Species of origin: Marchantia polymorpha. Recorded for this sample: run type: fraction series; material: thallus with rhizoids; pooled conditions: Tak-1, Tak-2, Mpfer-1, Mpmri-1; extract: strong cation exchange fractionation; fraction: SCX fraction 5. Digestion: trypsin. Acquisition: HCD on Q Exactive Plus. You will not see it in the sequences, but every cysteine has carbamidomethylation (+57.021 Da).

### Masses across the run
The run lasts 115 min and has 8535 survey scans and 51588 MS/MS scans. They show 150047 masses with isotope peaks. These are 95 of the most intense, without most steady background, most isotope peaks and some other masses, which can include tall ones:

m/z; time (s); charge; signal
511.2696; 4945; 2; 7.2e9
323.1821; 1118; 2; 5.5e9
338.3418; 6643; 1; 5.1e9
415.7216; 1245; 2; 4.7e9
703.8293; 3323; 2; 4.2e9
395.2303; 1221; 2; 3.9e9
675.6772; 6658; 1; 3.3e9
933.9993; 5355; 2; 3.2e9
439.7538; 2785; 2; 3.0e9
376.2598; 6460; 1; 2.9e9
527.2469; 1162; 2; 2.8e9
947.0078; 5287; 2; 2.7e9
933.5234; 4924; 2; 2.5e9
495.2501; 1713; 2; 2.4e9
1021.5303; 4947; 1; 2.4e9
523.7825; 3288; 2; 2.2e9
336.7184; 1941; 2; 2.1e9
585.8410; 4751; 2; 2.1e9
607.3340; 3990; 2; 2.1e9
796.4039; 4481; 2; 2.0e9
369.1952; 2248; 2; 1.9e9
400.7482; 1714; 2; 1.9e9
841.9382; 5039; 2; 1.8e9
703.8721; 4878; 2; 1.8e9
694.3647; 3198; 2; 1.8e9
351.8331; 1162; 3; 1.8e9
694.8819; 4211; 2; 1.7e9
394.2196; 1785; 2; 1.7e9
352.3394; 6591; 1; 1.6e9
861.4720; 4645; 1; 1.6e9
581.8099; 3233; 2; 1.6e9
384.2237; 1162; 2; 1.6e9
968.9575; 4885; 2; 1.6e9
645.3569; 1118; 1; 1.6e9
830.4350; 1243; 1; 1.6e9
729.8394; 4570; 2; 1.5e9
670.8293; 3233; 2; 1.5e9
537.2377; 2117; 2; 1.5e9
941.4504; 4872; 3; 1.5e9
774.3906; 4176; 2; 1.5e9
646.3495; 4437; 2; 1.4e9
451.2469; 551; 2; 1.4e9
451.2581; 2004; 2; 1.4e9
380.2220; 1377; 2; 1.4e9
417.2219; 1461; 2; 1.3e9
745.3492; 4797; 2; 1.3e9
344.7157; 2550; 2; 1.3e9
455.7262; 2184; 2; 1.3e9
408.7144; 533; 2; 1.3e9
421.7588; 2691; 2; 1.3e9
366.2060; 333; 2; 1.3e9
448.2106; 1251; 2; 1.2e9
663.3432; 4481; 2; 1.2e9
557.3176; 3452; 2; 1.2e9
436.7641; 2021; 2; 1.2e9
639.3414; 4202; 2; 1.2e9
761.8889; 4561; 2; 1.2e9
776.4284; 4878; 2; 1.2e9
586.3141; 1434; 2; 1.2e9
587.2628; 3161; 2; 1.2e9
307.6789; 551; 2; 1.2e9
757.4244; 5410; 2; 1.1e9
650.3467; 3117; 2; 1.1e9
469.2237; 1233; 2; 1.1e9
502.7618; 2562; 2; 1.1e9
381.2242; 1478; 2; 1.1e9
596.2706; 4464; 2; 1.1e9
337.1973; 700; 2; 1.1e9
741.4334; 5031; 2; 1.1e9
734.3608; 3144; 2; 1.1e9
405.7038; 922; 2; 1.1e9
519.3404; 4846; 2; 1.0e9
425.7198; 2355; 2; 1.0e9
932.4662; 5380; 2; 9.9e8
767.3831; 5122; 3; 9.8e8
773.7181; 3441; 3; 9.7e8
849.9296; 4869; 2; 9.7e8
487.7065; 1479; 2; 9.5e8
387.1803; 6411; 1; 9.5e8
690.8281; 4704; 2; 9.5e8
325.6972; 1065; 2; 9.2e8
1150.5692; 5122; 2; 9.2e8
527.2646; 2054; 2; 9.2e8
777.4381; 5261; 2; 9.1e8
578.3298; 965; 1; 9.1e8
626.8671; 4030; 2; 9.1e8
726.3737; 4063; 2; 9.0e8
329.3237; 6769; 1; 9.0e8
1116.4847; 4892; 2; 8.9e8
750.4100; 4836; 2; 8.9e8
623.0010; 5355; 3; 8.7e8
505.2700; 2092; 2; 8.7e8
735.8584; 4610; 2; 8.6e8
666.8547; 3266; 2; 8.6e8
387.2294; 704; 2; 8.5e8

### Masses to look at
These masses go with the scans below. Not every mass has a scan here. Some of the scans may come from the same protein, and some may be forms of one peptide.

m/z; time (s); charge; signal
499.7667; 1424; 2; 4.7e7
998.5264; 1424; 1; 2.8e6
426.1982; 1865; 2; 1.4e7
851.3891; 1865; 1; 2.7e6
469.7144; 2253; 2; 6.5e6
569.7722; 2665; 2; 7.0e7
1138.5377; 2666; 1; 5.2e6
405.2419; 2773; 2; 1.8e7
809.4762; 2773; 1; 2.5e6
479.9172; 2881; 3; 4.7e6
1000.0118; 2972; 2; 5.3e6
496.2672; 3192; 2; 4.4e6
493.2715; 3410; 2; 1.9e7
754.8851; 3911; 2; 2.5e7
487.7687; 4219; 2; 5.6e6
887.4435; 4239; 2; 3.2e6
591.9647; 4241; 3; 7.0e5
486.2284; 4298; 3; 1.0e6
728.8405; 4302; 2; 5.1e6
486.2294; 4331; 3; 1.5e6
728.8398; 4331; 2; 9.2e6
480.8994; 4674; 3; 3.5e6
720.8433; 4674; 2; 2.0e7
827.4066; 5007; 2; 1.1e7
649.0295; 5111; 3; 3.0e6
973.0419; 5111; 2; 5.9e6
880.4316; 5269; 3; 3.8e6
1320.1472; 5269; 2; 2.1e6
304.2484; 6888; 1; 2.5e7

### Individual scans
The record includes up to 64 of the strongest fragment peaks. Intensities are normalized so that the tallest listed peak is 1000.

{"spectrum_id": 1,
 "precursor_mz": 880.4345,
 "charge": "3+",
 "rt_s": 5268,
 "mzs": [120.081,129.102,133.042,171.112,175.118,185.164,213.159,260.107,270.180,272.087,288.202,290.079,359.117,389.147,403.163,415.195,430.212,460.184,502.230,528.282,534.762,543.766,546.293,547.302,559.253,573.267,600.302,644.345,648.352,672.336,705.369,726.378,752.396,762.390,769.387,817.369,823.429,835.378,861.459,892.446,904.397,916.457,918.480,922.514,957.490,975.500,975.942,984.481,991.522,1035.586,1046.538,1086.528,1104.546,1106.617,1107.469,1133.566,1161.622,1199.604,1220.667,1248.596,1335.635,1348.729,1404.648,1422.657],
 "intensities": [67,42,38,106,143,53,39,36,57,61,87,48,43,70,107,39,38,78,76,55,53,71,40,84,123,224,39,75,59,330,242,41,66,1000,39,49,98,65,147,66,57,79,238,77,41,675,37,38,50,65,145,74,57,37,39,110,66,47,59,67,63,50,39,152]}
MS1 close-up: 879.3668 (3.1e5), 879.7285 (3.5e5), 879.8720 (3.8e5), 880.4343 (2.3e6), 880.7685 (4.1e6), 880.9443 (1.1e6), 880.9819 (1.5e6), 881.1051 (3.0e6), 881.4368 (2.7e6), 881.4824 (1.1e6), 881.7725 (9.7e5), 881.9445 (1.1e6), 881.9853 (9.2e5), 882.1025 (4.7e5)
Best candidate: VAVCELPFSTISSDSAGGVGGTCVLR
Confidence in the match: 99%
Close rivals: none
Ion assignments: {"immonium F": 120.081, "immonium C(cam)": 133.042, "b2": 171.112, "y1": 175.118, "internal VC": 260.107, "b3": 270.180, "y2": 288.202, "internal CE": 290.079, "internal VCE": 389.147, "internal CEL": 403.163, "b4": 430.212, "internal AVCE": 460.184, "internal VCEL": 502.230, "internal PFSTI": 546.293, "y4": 547.302, "b5": 559.253, "a6": 644.345, "y5": 648.352, "b6": 672.336, "y6": 705.369, "y7": 762.390, "b7": 769.387, "y8": 861.459, "b8": 916.457, "y9": 918.480, "y10-H2O": 957.490, "y10": 975.500, "y20++": 984.481, "y11": 1046.538, "b10-H2O": 1086.528, "b10": 1104.546, "y12": 1133.566, "b11-H2O": 1199.604, "y13": 1248.596, "y14": 1335.635, "y15-H2O": 1404.648, "y15": 1422.657}
Probably co-isolated: VIEAGANALVAGSAVYGAK, charge 2, m/z 880.98; its peaks: b2 213.159, b8 726.378, y8 752.396, y9 823.429, y11 1035.586, y12 1106.617, y13 1220.667

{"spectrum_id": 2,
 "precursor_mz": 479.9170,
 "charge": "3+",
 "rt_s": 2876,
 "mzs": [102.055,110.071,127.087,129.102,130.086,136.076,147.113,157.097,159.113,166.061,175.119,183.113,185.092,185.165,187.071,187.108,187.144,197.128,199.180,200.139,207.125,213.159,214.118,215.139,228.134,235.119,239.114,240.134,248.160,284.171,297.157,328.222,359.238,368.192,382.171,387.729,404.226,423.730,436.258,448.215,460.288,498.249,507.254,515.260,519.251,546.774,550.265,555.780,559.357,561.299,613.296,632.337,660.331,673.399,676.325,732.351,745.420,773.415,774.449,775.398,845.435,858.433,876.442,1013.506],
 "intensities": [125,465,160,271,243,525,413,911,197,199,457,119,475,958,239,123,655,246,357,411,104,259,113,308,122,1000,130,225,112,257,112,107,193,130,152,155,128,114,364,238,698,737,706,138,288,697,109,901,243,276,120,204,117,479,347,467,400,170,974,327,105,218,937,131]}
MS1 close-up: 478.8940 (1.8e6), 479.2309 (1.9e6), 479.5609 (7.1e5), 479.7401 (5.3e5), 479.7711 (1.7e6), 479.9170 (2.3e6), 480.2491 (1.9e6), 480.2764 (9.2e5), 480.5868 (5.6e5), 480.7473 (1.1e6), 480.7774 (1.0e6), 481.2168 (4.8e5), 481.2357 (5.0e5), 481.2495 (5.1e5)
Best candidate: IVDPHTVDISGER
Confidence in the match: 99%
Close rivals: none
Ion assignments: {"immonium E": 102.055, "immonium H": 110.071, "y1": 175.119, "a2": 185.165, "b2": 213.159, "y4": 448.215, "y9-H2O++": 498.249, "y9++": 507.254, "y10-H2O++": 546.774, "internal PHTVD": 550.265, "y10++": 555.780, "y5": 561.299, "y11++": 613.296, "y6": 676.325, "y7": 775.398, "y8-H2O": 858.433, "y8": 876.442, "y9": 1013.506}

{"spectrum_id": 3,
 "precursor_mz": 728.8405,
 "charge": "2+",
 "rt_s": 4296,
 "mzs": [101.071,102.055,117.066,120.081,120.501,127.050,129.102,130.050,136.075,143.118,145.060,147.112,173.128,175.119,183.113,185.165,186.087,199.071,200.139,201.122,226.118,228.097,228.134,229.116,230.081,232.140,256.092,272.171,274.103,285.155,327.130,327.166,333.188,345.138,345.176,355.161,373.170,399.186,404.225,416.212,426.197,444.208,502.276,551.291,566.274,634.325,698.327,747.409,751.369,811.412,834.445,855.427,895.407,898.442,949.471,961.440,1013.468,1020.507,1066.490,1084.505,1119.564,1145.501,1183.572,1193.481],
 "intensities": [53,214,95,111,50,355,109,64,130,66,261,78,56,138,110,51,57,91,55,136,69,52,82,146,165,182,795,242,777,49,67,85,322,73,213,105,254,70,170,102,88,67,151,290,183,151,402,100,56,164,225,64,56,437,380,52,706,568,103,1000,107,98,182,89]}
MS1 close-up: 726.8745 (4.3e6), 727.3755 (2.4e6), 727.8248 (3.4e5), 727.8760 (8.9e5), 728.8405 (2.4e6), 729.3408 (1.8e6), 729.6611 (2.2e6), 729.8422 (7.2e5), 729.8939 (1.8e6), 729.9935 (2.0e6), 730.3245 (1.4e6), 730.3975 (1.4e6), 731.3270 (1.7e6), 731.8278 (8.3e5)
Best candidate: GSEVADSIM(ox)FATGR
Confidence in the match: 99%
Close rivals: none
Ion assignments: {"immonium E": 102.055, "a2": 117.066, "immonium F": 120.081, "b2-H2O": 127.050, "b2": 145.060, "internal SI-CO": 173.128, "y1": 175.119, "internal SI-H2O": 183.113, "internal SI": 201.122, "internal EV": 229.116, "y2": 232.140, "b3-H2O": 256.092, "b3": 274.103, "y3": 333.188, "a4": 345.176, "b4-H2O": 355.161, "b4": 373.170, "y4": 404.225, "a5": 416.212, "b5-H2O": 426.197, "b5": 444.208, "y5": 551.291, "y6-CH4SO": 634.325, "y6": 698.327, "y7-CH4SO": 747.409, "y7": 811.412, "y8-CH4SO": 834.445, "y8": 898.442, "y9-CH4SO": 949.471, "y9": 1013.468, "y10-CH4SO": 1020.507, "y10-H2O": 1066.490, "y10": 1084.505, "y11": 1183.572}

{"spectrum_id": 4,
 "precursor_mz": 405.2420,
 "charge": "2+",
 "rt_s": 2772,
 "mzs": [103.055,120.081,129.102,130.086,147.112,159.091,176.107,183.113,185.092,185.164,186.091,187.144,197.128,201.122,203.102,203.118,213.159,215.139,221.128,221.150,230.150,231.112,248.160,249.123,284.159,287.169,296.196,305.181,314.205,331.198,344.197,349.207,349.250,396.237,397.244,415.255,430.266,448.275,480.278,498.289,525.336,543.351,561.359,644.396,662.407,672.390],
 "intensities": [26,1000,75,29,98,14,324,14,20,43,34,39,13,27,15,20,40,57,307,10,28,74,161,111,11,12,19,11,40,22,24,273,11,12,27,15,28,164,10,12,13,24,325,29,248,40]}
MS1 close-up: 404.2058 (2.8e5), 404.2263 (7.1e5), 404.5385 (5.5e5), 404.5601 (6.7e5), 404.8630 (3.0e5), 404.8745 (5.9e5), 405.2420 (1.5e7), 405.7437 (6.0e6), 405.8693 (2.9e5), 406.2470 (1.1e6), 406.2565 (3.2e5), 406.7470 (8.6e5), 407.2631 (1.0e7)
Best candidate: FTLVTTK
Confidence in the match: 99%
Close rivals: none
Ion assignments: {"immonium F": 120.081, "y1-H2O": 129.102, "y1-NH3": 130.086, "y1": 147.112, "internal VT-H2O": 183.113, "internal TT-H2O": 185.092, "internal LV-CO": 185.164, "internal TL-CO": 187.144, "internal TL-H2O": 197.128, "internal VT": 201.122, "internal TT": 203.102, "internal LV": 213.159, "internal TL": 215.139, "a2": 221.128, "y2-H2O": 230.150, "b2-H2O": 231.112, "y2": 248.160, "b2": 249.123, "internal TLV-H2O": 296.196, "internal TLV": 314.205, "y3-H2O": 331.198, "b3-H2O": 344.197, "y3": 349.207, "p-H2O++": 396.237, "internal TLVT": 415.255, "y4-H2O": 430.266, "y4": 448.275, "y5-H2O": 543.351, "y5": 561.359, "y6-H2O": 644.396, "y6": 662.407}

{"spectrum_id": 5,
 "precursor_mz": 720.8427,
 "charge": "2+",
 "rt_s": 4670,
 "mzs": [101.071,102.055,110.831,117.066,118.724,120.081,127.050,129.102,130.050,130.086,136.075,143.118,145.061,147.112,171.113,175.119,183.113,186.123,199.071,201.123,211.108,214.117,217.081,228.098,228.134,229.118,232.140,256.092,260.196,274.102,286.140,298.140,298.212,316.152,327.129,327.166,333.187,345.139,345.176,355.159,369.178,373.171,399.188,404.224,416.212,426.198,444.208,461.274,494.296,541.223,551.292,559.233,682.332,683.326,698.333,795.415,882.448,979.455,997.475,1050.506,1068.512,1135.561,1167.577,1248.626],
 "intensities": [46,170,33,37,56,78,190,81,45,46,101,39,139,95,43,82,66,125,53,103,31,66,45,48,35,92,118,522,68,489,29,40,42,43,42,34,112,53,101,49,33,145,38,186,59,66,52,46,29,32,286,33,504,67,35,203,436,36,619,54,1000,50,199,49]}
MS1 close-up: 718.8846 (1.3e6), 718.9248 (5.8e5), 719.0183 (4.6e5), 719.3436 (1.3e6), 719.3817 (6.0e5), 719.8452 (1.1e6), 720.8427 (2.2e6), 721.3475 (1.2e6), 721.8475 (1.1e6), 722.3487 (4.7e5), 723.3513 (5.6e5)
Compared with scan 3, this peptide measures about 16.00 Da lighter. Shared peaks include that scan's b3, b4, b5, y1, y2, y3, y4 and y5. Shifted by that mass: scan 3's y6 to 682.332, y7 to 795.415, y8 to 882.448, y9 to 997.475, y10 to 1068.512.
Best candidate: GSEVADSIMFATGR
Confidence in the match: 99%
Close rivals: none
Ion assignments: {"immonium E": 102.055, "a2": 117.066, "immonium F": 120.081, "b2-H2O": 127.050, "internal VA-CO": 143.118, "b2": 145.061, "internal VA": 171.113, "y1": 175.119, "internal SI-H2O": 183.113, "internal SE-H2O": 199.071, "internal SI": 201.123, "internal EV-H2O": 211.108, "internal SE": 217.081, "internal EV": 229.118, "y2": 232.140, "b3-H2O": 256.092, "b3": 274.102, "internal VAD": 286.140, "internal SEV-H2O": 298.140, "internal SEV": 316.152, "y3": 333.187, "a4": 345.176, "b4-H2O": 355.159, "b4": 373.171, "y4": 404.224, "a5": 416.212, "b5-H2O": 426.198, "b5": 444.208, "b6-H2O": 541.223, "y5": 551.292, "b6": 559.233, "y6": 682.332, "y13-H2O++": 683.326, "y7": 795.415, "y8": 882.448, "y9-H2O": 979.455, "y9": 997.475, "y10-H2O": 1050.506, "y10": 1068.512, "y11": 1167.577}

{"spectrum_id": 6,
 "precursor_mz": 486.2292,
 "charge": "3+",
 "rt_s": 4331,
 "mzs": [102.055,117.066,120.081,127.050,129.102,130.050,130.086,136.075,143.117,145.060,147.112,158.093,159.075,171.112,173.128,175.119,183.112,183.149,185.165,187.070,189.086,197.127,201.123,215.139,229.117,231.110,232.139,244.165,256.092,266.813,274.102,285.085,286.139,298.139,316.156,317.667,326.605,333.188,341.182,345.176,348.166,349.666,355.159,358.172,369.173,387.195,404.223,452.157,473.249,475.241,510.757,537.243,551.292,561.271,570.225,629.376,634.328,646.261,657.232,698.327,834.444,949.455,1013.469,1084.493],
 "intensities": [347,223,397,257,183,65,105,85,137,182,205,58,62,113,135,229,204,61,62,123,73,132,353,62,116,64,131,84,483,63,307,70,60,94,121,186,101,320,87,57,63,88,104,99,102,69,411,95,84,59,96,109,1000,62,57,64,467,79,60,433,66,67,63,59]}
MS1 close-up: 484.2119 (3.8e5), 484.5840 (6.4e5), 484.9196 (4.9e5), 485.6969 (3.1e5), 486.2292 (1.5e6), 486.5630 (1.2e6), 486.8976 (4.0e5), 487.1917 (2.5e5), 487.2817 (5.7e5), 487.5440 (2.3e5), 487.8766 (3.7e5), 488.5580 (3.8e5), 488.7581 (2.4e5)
Same neutral mass as scan 3, at another charge. The peaks in common include scan 3's b3, y1, y2, y3, y4, y5, y6 and y9.
Best candidate: GSEVADSIM(ox)FATGR
Confidence in the match: 99%
Close rivals: none
Ion assignments: {"immonium E": 102.055, "a2": 117.066, "immonium F": 120.081, "b2-H2O": 127.050, "internal VA-CO": 143.117, "b2": 145.060, "y1-NH3": 158.093, "internal TG": 159.075, "internal VA": 171.112, "internal SI-CO": 173.128, "y1": 175.119, "internal SI-H2O": 183.112, "internal AD": 187.070, "internal SI": 201.123, "internal EV": 229.117, "y2": 232.139, "b3-H2O": 256.092, "b3": 274.102, "internal VAD": 286.139, "y6-CH4SO++": 317.667, "y3": 333.188, "y6++": 349.666, "b4-H2O": 355.159, "y4-NH3": 387.195, "y4": 404.223, "y5": 551.292, "y6-CH4SO": 634.328, "b7": 646.261, "y6": 698.327, "y8-CH4SO": 834.444, "y9": 1013.469}

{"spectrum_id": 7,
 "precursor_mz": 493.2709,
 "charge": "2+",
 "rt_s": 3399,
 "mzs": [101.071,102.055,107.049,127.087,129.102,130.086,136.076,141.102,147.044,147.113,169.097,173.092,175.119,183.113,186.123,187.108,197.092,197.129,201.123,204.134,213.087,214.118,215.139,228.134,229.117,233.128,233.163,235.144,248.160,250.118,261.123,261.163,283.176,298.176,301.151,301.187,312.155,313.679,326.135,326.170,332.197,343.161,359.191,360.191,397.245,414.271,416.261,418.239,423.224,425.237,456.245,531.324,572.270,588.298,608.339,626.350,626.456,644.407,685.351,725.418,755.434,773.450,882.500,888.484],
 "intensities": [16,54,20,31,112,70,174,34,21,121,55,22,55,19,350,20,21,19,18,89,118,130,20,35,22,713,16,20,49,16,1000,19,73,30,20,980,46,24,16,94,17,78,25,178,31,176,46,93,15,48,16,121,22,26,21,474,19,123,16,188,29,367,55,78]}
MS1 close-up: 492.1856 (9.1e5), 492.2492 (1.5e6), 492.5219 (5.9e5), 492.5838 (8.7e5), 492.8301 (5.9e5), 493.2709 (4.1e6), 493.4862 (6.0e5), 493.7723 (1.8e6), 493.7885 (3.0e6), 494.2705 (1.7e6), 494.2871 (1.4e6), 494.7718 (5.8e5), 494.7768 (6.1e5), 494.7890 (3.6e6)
Best candidate: PYVPDIPGK
Confidence in the match: 99%
Close rivals: none
Ion assignments: {"y1-H2O": 129.102, "y1-NH3": 130.086, "immonium Y": 136.076, "y1": 147.113, "y2-H2O": 186.123, "y2-NH3": 187.108, "internal VP": 197.129, "internal DI-CO": 201.123, "y2": 204.134, "internal PD": 213.087, "internal DI": 229.117, "a2": 233.128, "b2": 261.123, "y3-H2O": 283.176, "y3": 301.187, "internal VPD": 312.155, "y6++": 313.679, "internal PDI": 326.170, "a3": 332.197, "b3": 360.191, "y4-NH3": 397.245, "y4": 414.271, "internal PDIP": 423.224, "internal VPDI": 425.237, "b5": 572.270, "y6-H2O": 608.339, "y6": 626.350, "b6": 685.351, "y7": 725.418, "y8": 888.484}

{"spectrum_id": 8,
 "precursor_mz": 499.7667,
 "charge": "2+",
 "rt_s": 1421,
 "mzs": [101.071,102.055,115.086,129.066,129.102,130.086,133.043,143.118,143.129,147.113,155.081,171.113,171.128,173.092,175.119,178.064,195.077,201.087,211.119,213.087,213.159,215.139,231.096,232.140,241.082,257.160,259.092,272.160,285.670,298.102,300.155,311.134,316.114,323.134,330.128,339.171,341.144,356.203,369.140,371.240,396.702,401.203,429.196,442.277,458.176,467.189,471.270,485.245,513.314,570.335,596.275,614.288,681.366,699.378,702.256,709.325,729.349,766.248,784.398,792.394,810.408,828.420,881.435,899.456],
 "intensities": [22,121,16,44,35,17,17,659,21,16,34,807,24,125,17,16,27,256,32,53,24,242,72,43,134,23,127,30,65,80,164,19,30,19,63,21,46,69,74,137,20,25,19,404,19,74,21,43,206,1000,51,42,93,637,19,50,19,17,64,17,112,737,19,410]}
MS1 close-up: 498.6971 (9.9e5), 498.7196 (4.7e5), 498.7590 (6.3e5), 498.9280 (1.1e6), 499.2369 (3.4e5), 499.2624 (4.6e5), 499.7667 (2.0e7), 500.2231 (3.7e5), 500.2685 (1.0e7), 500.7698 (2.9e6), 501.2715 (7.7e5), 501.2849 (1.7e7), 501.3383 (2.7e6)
Best candidate: VAEEGAARPV
Confidence in the match: 99%
Close rivals: none
Ion assignments: {"internal GA-CO": 101.071, "immonium E": 102.055, "internal GA": 129.066, "a2": 143.118, "b2": 171.113, "internal AE-CO": 173.092, "internal AE": 201.087, "y2": 215.139, "internal EE-CO": 231.096, "internal EE-H2O": 241.082, "y5++": 257.160, "internal EE": 259.092, "a3": 272.160, "y6++": 285.670, "internal EEG-H2O": 298.102, "b3": 300.155, "internal EEG": 316.114, "internal AEE": 330.128, "internal GAAR": 356.203, "y3": 371.240, "a4": 401.203, "b4": 429.196, "y4": 442.277, "y5": 513.314, "y6": 570.335, "y7-H2O": 681.366, "y7": 699.378, "b8": 784.398, "y8-H2O": 810.408, "y8": 828.420, "y9": 899.456}

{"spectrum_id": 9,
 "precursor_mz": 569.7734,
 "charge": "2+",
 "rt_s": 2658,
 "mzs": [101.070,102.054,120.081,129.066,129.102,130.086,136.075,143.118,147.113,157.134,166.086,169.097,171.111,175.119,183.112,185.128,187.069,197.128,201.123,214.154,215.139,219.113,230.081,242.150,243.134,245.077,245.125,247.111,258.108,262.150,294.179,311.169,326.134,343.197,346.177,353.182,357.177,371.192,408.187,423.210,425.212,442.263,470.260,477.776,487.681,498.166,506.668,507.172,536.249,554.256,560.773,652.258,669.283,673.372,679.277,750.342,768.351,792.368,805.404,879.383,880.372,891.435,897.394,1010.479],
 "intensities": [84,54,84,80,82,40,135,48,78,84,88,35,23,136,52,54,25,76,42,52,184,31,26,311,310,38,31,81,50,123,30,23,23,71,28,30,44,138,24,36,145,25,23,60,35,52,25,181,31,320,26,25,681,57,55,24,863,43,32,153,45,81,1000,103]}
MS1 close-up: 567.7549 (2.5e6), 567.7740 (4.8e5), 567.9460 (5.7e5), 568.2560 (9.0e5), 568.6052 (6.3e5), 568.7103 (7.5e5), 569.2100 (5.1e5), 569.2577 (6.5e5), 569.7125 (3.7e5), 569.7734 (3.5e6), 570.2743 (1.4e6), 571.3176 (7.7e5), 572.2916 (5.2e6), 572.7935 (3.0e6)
Best candidate: GAIEVDEYSR
Confidence in the match: 99%
Close rivals: none
Ion assignments: {"a2": 101.070, "immonium E": 102.054, "b2": 129.066, "immonium Y": 136.075, "internal AI-CO": 157.134, "y1": 175.119, "internal AI": 185.128, "a3": 214.154, "internal IE-CO": 215.139, "b3": 242.150, "internal IE": 243.134, "internal DE": 245.077, "y2-NH3": 245.125, "y2": 262.150, "a4": 343.197, "b4-H2O": 353.182, "b4": 371.192, "y3-NH3": 408.187, "y3": 425.212, "a5": 442.263, "b5": 470.260, "y4-H2O": 536.249, "y4": 554.256, "y5-NH3": 652.258, "y5": 669.283, "y6-H2O": 750.342, "y6": 768.351, "y7-H2O": 879.383, "y7-NH3": 880.372, "y7": 897.394, "y8": 1010.479}

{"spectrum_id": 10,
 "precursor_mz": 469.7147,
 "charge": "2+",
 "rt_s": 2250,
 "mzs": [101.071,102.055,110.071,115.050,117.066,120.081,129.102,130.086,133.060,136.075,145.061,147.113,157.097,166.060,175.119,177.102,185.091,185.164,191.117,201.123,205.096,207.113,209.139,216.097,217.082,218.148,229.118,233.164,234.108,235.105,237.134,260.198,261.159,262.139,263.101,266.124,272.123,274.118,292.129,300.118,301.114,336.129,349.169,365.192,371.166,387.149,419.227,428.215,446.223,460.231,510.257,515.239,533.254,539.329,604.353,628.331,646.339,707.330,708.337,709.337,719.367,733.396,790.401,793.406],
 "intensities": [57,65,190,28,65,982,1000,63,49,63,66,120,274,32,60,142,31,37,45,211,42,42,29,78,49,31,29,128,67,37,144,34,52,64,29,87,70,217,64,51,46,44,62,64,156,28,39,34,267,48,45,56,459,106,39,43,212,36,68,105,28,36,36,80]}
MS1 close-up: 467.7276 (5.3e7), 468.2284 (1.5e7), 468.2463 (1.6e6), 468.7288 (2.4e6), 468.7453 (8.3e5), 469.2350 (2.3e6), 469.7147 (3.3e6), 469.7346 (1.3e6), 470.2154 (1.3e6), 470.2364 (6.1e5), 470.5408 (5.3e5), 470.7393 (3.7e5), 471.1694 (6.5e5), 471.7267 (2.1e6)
Best candidate: no confident match

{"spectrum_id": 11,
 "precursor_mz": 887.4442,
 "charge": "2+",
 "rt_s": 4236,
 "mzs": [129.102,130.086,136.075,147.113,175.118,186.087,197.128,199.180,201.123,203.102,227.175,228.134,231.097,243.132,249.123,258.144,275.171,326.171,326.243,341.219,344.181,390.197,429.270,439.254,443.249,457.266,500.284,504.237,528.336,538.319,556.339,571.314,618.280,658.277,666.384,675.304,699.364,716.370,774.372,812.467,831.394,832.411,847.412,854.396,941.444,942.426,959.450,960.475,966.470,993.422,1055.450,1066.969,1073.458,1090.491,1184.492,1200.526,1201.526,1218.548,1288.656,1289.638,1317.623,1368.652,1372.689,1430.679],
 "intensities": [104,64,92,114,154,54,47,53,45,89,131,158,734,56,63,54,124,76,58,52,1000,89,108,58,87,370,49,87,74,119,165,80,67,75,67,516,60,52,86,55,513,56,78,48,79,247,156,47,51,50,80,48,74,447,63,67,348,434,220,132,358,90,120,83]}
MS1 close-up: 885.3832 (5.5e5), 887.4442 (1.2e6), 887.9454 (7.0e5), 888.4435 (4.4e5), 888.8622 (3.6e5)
Best candidate: TELLVQMQGVGNNDQK
Confidence in the match: 99%
Close rivals: none
Ion assignments: {"y1-H2O": 129.102, "y1-NH3": 130.086, "y1": 147.113, "internal QG": 186.087, "internal LL-CO": 199.180, "a2": 203.102, "internal LL": 227.175, "internal VQ": 228.134, "b2": 231.097, "internal EL": 243.132, "y2-NH3": 258.144, "y2": 275.171, "b3-H2O": 326.171, "internal LLV": 326.243, "internal LVQ": 341.219, "b3": 344.181, "y3": 390.197, "a4": 429.270, "b4-H2O": 439.254, "b4": 457.266, "y4": 504.237, "a5": 528.336, "b5-H2O": 538.319, "b5": 556.339, "y5": 618.280, "y6-NH3": 658.277, "b6-H2O": 666.384, "y6": 675.304, "y7": 774.372, "y8": 831.394, "y9-H2O": 941.444, "y9-NH3": 942.426, "y9": 959.450, "y10-NH3": 1073.458, "y10": 1090.491, "y11-NH3": 1201.526, "y11": 1218.548, "y12": 1317.623}

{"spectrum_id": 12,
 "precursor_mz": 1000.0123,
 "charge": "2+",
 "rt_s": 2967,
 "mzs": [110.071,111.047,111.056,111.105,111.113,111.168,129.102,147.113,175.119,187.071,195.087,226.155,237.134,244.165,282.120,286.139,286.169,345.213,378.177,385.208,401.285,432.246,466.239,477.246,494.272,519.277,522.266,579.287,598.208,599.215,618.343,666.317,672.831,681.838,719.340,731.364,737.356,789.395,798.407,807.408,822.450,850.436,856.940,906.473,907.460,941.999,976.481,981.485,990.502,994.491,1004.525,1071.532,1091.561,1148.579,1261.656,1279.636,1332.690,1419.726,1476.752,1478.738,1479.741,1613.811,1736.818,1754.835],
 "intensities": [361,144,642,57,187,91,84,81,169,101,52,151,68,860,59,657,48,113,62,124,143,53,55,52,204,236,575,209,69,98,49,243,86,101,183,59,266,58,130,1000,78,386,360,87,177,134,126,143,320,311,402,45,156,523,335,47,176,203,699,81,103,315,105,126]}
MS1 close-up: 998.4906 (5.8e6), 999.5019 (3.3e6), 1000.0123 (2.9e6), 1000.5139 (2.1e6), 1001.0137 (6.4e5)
Best candidate: unassigned
Several fragments fit a peptide of similar m/z: DAVVHGSALGSPSTTVSSTPK, charge 2, m/z 999.51; its peaks: y1 147.113, b2 187.071, y2 244.165, b3 286.139, y3 345.213, b4 385.208, y4 432.246, y5 519.277, b5 522.266, b6 579.287, y6 618.343, b7 666.317, b8 737.356, b9 850.436, b10 907.460, b11 994.491, y10 1004.525, y11 1091.561, y12 1148.579, y13 1261.656, b14 1279.636, y15 1419.726, y16 1476.752, b16 1479.741, y17 1613.811

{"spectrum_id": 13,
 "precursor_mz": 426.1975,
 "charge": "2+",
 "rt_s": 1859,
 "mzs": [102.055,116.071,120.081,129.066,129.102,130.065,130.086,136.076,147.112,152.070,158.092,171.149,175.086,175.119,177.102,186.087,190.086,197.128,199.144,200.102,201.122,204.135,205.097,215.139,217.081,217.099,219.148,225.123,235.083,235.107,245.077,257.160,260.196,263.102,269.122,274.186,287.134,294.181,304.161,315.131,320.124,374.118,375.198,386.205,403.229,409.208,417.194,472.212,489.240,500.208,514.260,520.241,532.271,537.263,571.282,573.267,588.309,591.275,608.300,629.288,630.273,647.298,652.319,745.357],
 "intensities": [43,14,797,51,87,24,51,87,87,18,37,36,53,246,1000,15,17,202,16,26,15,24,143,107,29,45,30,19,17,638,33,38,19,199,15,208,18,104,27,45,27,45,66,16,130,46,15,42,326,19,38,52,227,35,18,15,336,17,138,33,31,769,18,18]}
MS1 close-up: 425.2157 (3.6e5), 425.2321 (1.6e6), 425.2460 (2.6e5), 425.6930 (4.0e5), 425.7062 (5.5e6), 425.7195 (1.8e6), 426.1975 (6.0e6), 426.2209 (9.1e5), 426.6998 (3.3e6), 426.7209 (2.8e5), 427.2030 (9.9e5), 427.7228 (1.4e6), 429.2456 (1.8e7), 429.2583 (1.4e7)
Best candidate: GFDEEVR
Confidence in the match: 99%
Close rivals: none
Ion assignments: {"immonium E": 102.055, "immonium F": 120.081, "y1-NH3": 158.092, "y1": 175.119, "a2": 177.102, "b2": 205.097, "internal DE-CO": 217.081, "internal FD-CO": 235.107, "internal DE": 245.077, "y2-NH3": 257.160, "internal FD": 263.102, "y2": 274.186, "b3": 320.124, "internal DEE": 374.118, "y3-NH3": 386.205, "y3": 403.229, "p-H2O++": 417.194, "y4-H2O": 514.260, "y4": 532.271, "y5-H2O": 629.288, "y5-NH3": 630.273, "y5": 647.298}

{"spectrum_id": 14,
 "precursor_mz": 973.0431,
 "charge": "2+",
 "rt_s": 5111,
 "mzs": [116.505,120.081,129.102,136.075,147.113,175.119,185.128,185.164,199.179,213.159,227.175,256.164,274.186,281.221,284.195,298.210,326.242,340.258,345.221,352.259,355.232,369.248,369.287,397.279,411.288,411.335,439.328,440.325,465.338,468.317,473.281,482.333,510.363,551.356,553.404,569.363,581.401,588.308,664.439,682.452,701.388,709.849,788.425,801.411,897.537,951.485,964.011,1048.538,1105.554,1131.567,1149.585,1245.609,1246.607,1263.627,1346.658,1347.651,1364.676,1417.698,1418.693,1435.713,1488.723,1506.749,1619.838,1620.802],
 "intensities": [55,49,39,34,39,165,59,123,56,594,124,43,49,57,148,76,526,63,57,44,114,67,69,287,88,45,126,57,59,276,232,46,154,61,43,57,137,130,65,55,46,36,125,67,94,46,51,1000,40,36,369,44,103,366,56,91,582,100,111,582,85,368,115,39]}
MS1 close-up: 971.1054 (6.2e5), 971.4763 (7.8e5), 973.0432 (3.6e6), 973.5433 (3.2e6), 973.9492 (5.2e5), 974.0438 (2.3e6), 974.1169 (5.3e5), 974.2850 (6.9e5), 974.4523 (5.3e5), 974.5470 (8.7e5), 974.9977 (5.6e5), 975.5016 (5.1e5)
Best candidate: VLILAATNTPYSLDQAVR
Confidence in the match: 99%
Close rivals: none
Ion assignments: {"immonium Y": 136.075, "y1": 175.119, "internal LA": 185.128, "a2": 185.164, "internal LI-CO": 199.179, "b2": 213.159, "internal LI": 227.175, "internal LAA": 256.164, "y2": 274.186, "internal ILA": 298.210, "b3": 326.242, "internal LIL": 340.258, "y3": 345.221, "internal ILAA": 369.248, "b4": 439.328, "y4": 473.281, "b5": 510.363, "a6": 553.404, "b6": 581.401, "y5": 588.308, "b7-H2O": 664.439, "b7": 682.452, "y6": 701.388, "y13-NH3++": 709.849, "y7": 788.425, "y15-H2O++": 801.411, "b9": 897.537, "y8": 951.485, "y9": 1048.538, "y10-H2O": 1131.567, "y10": 1149.585, "y11-H2O": 1245.609, "y11-NH3": 1246.607, "y11": 1263.627, "y12-H2O": 1346.658, "y12-NH3": 1347.651, "y12": 1364.676, "y13-H2O": 1417.698, "y13-NH3": 1418.693, "y13": 1435.713, "y14": 1506.749, "y15": 1619.838}

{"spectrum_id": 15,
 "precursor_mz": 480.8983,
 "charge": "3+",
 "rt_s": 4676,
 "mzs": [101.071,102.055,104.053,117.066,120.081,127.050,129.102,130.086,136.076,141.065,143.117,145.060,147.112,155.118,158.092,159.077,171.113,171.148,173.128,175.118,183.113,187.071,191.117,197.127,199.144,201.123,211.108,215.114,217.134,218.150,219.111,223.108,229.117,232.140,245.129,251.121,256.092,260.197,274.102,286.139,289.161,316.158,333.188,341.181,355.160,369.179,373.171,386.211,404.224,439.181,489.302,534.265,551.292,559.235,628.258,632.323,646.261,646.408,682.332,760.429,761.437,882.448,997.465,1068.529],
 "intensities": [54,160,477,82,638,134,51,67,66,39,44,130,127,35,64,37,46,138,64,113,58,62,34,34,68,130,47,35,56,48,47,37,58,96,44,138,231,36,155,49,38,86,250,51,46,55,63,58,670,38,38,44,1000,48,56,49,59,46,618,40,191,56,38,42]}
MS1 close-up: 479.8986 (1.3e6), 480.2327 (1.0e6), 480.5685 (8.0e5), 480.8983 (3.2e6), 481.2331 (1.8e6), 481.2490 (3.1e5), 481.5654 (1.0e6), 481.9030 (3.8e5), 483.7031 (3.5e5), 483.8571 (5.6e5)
Same neutral mass as scan 5, in a different charge state and at about the same time. The peaks in common include that scan's y1, y2, y3, y4, y5, y6, y8 and y9.
Best candidate: GSEVADSIMFATGR
Confidence in the match: 99%
Close rivals: none
Ion assignments: {"immonium E": 102.055, "immonium M": 104.053, "a2": 117.066, "immonium F": 120.081, "b2-H2O": 127.050, "internal TG-H2O": 141.065, "internal VA-CO": 143.117, "b2": 145.060, "y1-NH3": 158.092, "internal TG": 159.077, "internal VA": 171.113, "internal SI-CO": 173.128, "y1": 175.118, "internal SI-H2O": 183.113, "internal AD": 187.071, "internal FA-CO": 191.117, "internal SI": 201.123, "internal EV-H2O": 211.108, "y2-NH3": 215.114, "internal FA": 219.111, "internal EV": 229.117, "y2": 232.140, "internal IM": 245.129, "b3-H2O": 256.092, "b3": 274.102, "internal VAD": 286.139, "y3-NH3": 316.158, "y3": 333.188, "b4-H2O": 355.160, "b4": 373.171, "y4-H2O": 386.211, "y4": 404.224, "y5-NH3": 534.265, "y5": 551.292, "b6": 559.235, "b7-H2O": 628.258, "b7": 646.261, "y6": 682.332, "y8": 882.448, "y9": 997.465}

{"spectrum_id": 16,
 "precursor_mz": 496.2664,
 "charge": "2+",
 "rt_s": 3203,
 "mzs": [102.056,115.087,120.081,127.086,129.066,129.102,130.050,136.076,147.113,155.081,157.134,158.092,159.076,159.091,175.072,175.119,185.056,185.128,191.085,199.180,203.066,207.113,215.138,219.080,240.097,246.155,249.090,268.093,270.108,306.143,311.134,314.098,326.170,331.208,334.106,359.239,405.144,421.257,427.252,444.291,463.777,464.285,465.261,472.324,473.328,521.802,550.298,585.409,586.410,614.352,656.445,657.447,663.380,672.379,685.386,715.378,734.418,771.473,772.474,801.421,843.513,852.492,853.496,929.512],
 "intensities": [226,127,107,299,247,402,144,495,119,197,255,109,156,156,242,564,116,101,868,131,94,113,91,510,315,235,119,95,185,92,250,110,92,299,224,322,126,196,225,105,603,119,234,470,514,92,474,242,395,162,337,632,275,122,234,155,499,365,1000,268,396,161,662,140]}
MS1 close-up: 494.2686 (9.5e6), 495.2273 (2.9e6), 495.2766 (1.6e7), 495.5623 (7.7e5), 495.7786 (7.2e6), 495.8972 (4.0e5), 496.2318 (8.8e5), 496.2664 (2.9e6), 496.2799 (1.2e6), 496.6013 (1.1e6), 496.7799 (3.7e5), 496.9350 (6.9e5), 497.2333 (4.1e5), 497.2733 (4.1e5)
Best candidate: EQAIEFVR
Confidence in the match: 99%
Close rivals: none
Ion assignments: {"a1": 102.056, "immonium F": 120.081, "y1-NH3": 158.092, "y1": 175.119, "b2-H2O": 240.097, "b3-H2O": 311.134, "y3": 421.257, "y4": 550.298, "y5": 663.380, "y6": 734.418}
Probably co-isolated: M(ox)ADALIIAR, charge 2, m/z 495.28; its peaks: b2 219.080, y2 246.155, b3 334.106, y3 359.239, b4 405.144, y4 472.324, y5 585.409, y6 656.445, y7 771.473

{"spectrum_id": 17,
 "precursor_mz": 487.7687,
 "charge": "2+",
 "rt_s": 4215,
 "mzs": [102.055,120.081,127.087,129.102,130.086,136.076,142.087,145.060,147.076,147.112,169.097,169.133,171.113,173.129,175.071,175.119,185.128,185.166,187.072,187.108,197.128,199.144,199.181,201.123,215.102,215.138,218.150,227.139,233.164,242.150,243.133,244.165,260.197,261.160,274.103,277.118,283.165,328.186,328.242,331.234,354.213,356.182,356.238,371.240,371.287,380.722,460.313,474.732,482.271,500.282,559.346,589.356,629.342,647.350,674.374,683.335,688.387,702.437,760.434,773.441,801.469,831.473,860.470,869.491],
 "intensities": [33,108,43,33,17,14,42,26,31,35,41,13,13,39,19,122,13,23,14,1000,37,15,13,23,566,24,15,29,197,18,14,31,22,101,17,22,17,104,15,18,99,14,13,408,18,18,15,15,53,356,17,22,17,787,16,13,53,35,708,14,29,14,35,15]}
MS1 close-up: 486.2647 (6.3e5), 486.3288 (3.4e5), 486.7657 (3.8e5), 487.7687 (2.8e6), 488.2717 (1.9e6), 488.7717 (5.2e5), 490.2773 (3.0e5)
Best candidate: DVLFEPVR
Confidence in the match: 99%
Close rivals: none
Ion assignments: {"immonium E": 102.055, "immonium F": 120.081, "internal PV-CO": 169.133, "y1": 175.119, "a2": 187.108, "internal PV": 197.128, "b2": 215.102, "internal LF-CO": 233.164, "internal LF": 261.160, "internal FE": 277.118, "b3": 328.186, "y3-NH3": 354.213, "y3": 371.240, "y6++": 380.722, "y4-H2O": 482.271, "y4": 500.282, "y5-H2O": 629.342, "y5": 647.350, "b6-H2O": 683.335, "y6": 760.434}
Probably co-isolated: SGELESLLK, charge 2, m/z 488.27; its peaks: b2 145.060, y1 147.112, y2 260.197, b3 274.103, y4 460.313, y5 589.356, y6 702.437

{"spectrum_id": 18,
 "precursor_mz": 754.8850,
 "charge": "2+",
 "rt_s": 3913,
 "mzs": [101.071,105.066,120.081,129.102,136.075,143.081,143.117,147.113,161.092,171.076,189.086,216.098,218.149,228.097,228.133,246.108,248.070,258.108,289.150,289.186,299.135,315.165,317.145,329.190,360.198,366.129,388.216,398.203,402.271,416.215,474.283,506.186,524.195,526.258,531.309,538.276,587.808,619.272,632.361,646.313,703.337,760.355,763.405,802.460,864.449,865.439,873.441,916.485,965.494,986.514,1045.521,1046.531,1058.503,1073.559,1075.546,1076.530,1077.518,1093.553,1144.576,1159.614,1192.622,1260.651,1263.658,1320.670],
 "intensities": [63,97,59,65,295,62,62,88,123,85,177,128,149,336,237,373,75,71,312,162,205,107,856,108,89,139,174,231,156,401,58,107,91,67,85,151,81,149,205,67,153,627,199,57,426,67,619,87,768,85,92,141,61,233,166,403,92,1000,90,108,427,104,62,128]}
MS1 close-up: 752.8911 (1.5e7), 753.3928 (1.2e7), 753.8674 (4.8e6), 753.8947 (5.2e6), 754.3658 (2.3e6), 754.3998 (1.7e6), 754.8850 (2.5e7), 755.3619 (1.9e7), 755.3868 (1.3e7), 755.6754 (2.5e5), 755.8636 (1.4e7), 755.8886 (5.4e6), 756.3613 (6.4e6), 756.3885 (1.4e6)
Best candidate: TSGAVQTTMTELAAK
Confidence in the match: 99%
Close rivals: none
Ion assignments: {"immonium Q": 101.071, "y1-H2O": 129.102, "internal AA": 143.081, "y1": 147.113, "a2": 161.092, "b2-H2O": 171.076, "b2": 189.086, "internal SGA": 216.098, "y2": 218.149, "b3-H2O": 228.097, "internal VQ": 228.133, "b3": 246.108, "a4": 289.150, "y3": 289.186, "b4-H2O": 299.135, "internal SGAV": 315.165, "b4": 317.145, "a5": 388.216, "b5-H2O": 398.203, "y4": 402.271, "b5": 416.215, "b6-H2O": 526.258, "y5": 531.309, "y10-H2O++": 538.276, "y11-H2O++": 587.808, "y6": 632.361, "y7": 763.405, "y8": 864.449, "y9": 965.494, "y10-H2O": 1075.546, "y10-NH3": 1076.530, "y10": 1093.553, "y11": 1192.622, "y12": 1263.658, "y13": 1320.670}
Probably co-isolated: SDYASIIGGTESPGR, charge 2, m/z 755.36; its peaks: y3 329.190, b3 366.129, b5 524.195, y6 646.313, y7 703.337, y8 760.355, y9 873.441, y11 1073.559

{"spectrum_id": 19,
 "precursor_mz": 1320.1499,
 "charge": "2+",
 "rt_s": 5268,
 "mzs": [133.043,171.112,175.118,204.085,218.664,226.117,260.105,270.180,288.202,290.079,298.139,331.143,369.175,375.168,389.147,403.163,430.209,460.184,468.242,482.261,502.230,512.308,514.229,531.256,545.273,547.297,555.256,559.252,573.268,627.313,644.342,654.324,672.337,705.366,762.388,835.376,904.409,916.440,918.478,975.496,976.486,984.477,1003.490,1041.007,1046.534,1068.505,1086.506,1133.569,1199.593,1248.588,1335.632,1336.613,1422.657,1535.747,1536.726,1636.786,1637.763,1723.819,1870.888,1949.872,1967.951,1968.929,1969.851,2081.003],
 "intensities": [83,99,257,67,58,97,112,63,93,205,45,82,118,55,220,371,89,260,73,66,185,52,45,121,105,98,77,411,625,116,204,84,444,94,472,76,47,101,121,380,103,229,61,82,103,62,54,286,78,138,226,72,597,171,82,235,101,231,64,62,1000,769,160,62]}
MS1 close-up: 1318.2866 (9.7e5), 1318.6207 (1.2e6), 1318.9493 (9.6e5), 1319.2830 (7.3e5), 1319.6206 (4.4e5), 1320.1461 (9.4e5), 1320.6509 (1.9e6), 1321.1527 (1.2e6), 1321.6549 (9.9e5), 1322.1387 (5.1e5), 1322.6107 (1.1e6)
Same neutral mass as scan 1, at another charge and at about the same time. Recurring here: that scan's y9, y10, y11, y12, y13, y14, y15 and y20++.
Best candidate: VAVCELPFSTISSDSAGGVGGTCVLR
Confidence in the match: 99%
Close rivals: none
Ion assignments: {"immonium C(cam)": 133.043, "b2": 171.112, "y1": 175.118, "internal VC": 260.105, "b3": 270.180, "y2": 288.202, "internal CE": 290.079, "internal AVC": 331.143, "internal VCE": 389.147, "internal CEL": 403.163, "b4": 430.209, "internal AVCE": 460.184, "internal VCEL": 502.230, "a5": 531.256, "y4": 547.297, "b5": 559.252, "a6": 644.342, "b6-H2O": 654.324, "b6": 672.337, "y6": 705.366, "y7": 762.388, "b8": 916.440, "y9": 918.478, "y10": 975.496, "y20++": 984.477, "b9": 1003.490, "y21++": 1041.007, "y11": 1046.534, "b10-H2O": 1086.506, "y12": 1133.569, "b11-H2O": 1199.593, "y13": 1248.588, "y14": 1335.632, "y15": 1422.657, "y16": 1535.747, "y17": 1636.786, "y18": 1723.819, "y19": 1870.888, "y20": 1967.951, "y21": 2081.003}

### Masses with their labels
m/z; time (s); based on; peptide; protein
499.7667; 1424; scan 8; VAEEGAARPV; Glutathione reductase (A0AAF6ASD3)
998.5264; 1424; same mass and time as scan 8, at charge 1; VAEEGAARPV; Glutathione reductase (A0AAF6ASD3)
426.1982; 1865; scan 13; GFDEEVR; Glutathione reductase (A0AAF6ASD3)
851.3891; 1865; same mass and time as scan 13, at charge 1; GFDEEVR; Glutathione reductase (A0AAF6ASD3)
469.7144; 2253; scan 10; unknown; -
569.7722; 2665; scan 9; GAIEVDEYSR; Glutathione reductase (A0AAF6ASD3)
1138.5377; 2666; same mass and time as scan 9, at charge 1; GAIEVDEYSR; Glutathione reductase (A0AAF6ASD3)
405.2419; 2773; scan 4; FTLVTTK; Glutathione reductase (A0AAF6ASD3)
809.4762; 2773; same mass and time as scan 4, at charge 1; FTLVTTK; Glutathione reductase (A0AAF6ASD3)
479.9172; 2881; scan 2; IVDPHTVDISGER; Glutathione reductase (A0AAF6ASD3)
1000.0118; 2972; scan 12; unknown; -
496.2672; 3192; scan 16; EQAIEFVR; Vesicle-fusing ATPase (A0A176VH70)
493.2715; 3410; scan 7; PYVPDIPGK; Glutathione reductase (A0AAF6ASD3)
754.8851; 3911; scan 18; TSGAVQTTMTELAAK; Vesicle-fusing ATPase (A0A176VH70)
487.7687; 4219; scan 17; DVLFEPVR; Vesicle-fusing ATPase (A0A176VH70)
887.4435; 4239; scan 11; TELLVQMQGVGNNDQK; Vesicle-fusing ATPase (A0A176VH70)
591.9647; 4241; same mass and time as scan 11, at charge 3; TELLVQMQGVGNNDQK; Vesicle-fusing ATPase (A0A176VH70)
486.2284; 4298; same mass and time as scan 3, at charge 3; GSEVADSIM(ox)FATGR; Glutathione reductase (A0AAF6ASD3)
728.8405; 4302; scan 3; GSEVADSIM(ox)FATGR; Glutathione reductase (A0AAF6ASD3)
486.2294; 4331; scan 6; GSEVADSIM(ox)FATGR; Glutathione reductase (A0AAF6ASD3)
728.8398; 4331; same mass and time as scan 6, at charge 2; GSEVADSIM(ox)FATGR; Glutathione reductase (A0AAF6ASD3)
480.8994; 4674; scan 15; GSEVADSIMFATGR; Glutathione reductase (A0AAF6ASD3)
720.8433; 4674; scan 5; GSEVADSIMFATGR; Glutathione reductase (A0AAF6ASD3)
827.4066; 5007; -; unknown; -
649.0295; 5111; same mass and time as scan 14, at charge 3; VLILAATNTPYSLDQAVR; Vesicle-fusing ATPase (A0A176VH70)
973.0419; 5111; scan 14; VLILAATNTPYSLDQAVR; Vesicle-fusing ATPase (A0A176VH70)
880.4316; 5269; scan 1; VAVCELPFSTISSDSAGGVGGTCVLR; Glutathione reductase (A0AAF6ASD3)
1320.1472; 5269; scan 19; VAVCELPFSTISSDSAGGVGGTCVLR; Glutathione reductase (A0AAF6ASD3)
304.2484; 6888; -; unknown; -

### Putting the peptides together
- Scans 1, 2, 3, 4, 5, 6, 7, 8, 9, 13, 15 and 19: 8 peptides of Glutathione reductase (Mp_1g20690, A0AAF6ASD3). These scans cover residues 112-137, 209-221, 235-243, 297-303, 334-354, 374-383 and 551-560 of its 560 residues.
- Scans 11, 14, 16, 17 and 18: 5 peptides of Vesicle-fusing ATPase (AXG93_1847s1450, A0A176VH70). These scans cover residues 388-395, 641-674, 732-739 and 769-783 of its 829 residues.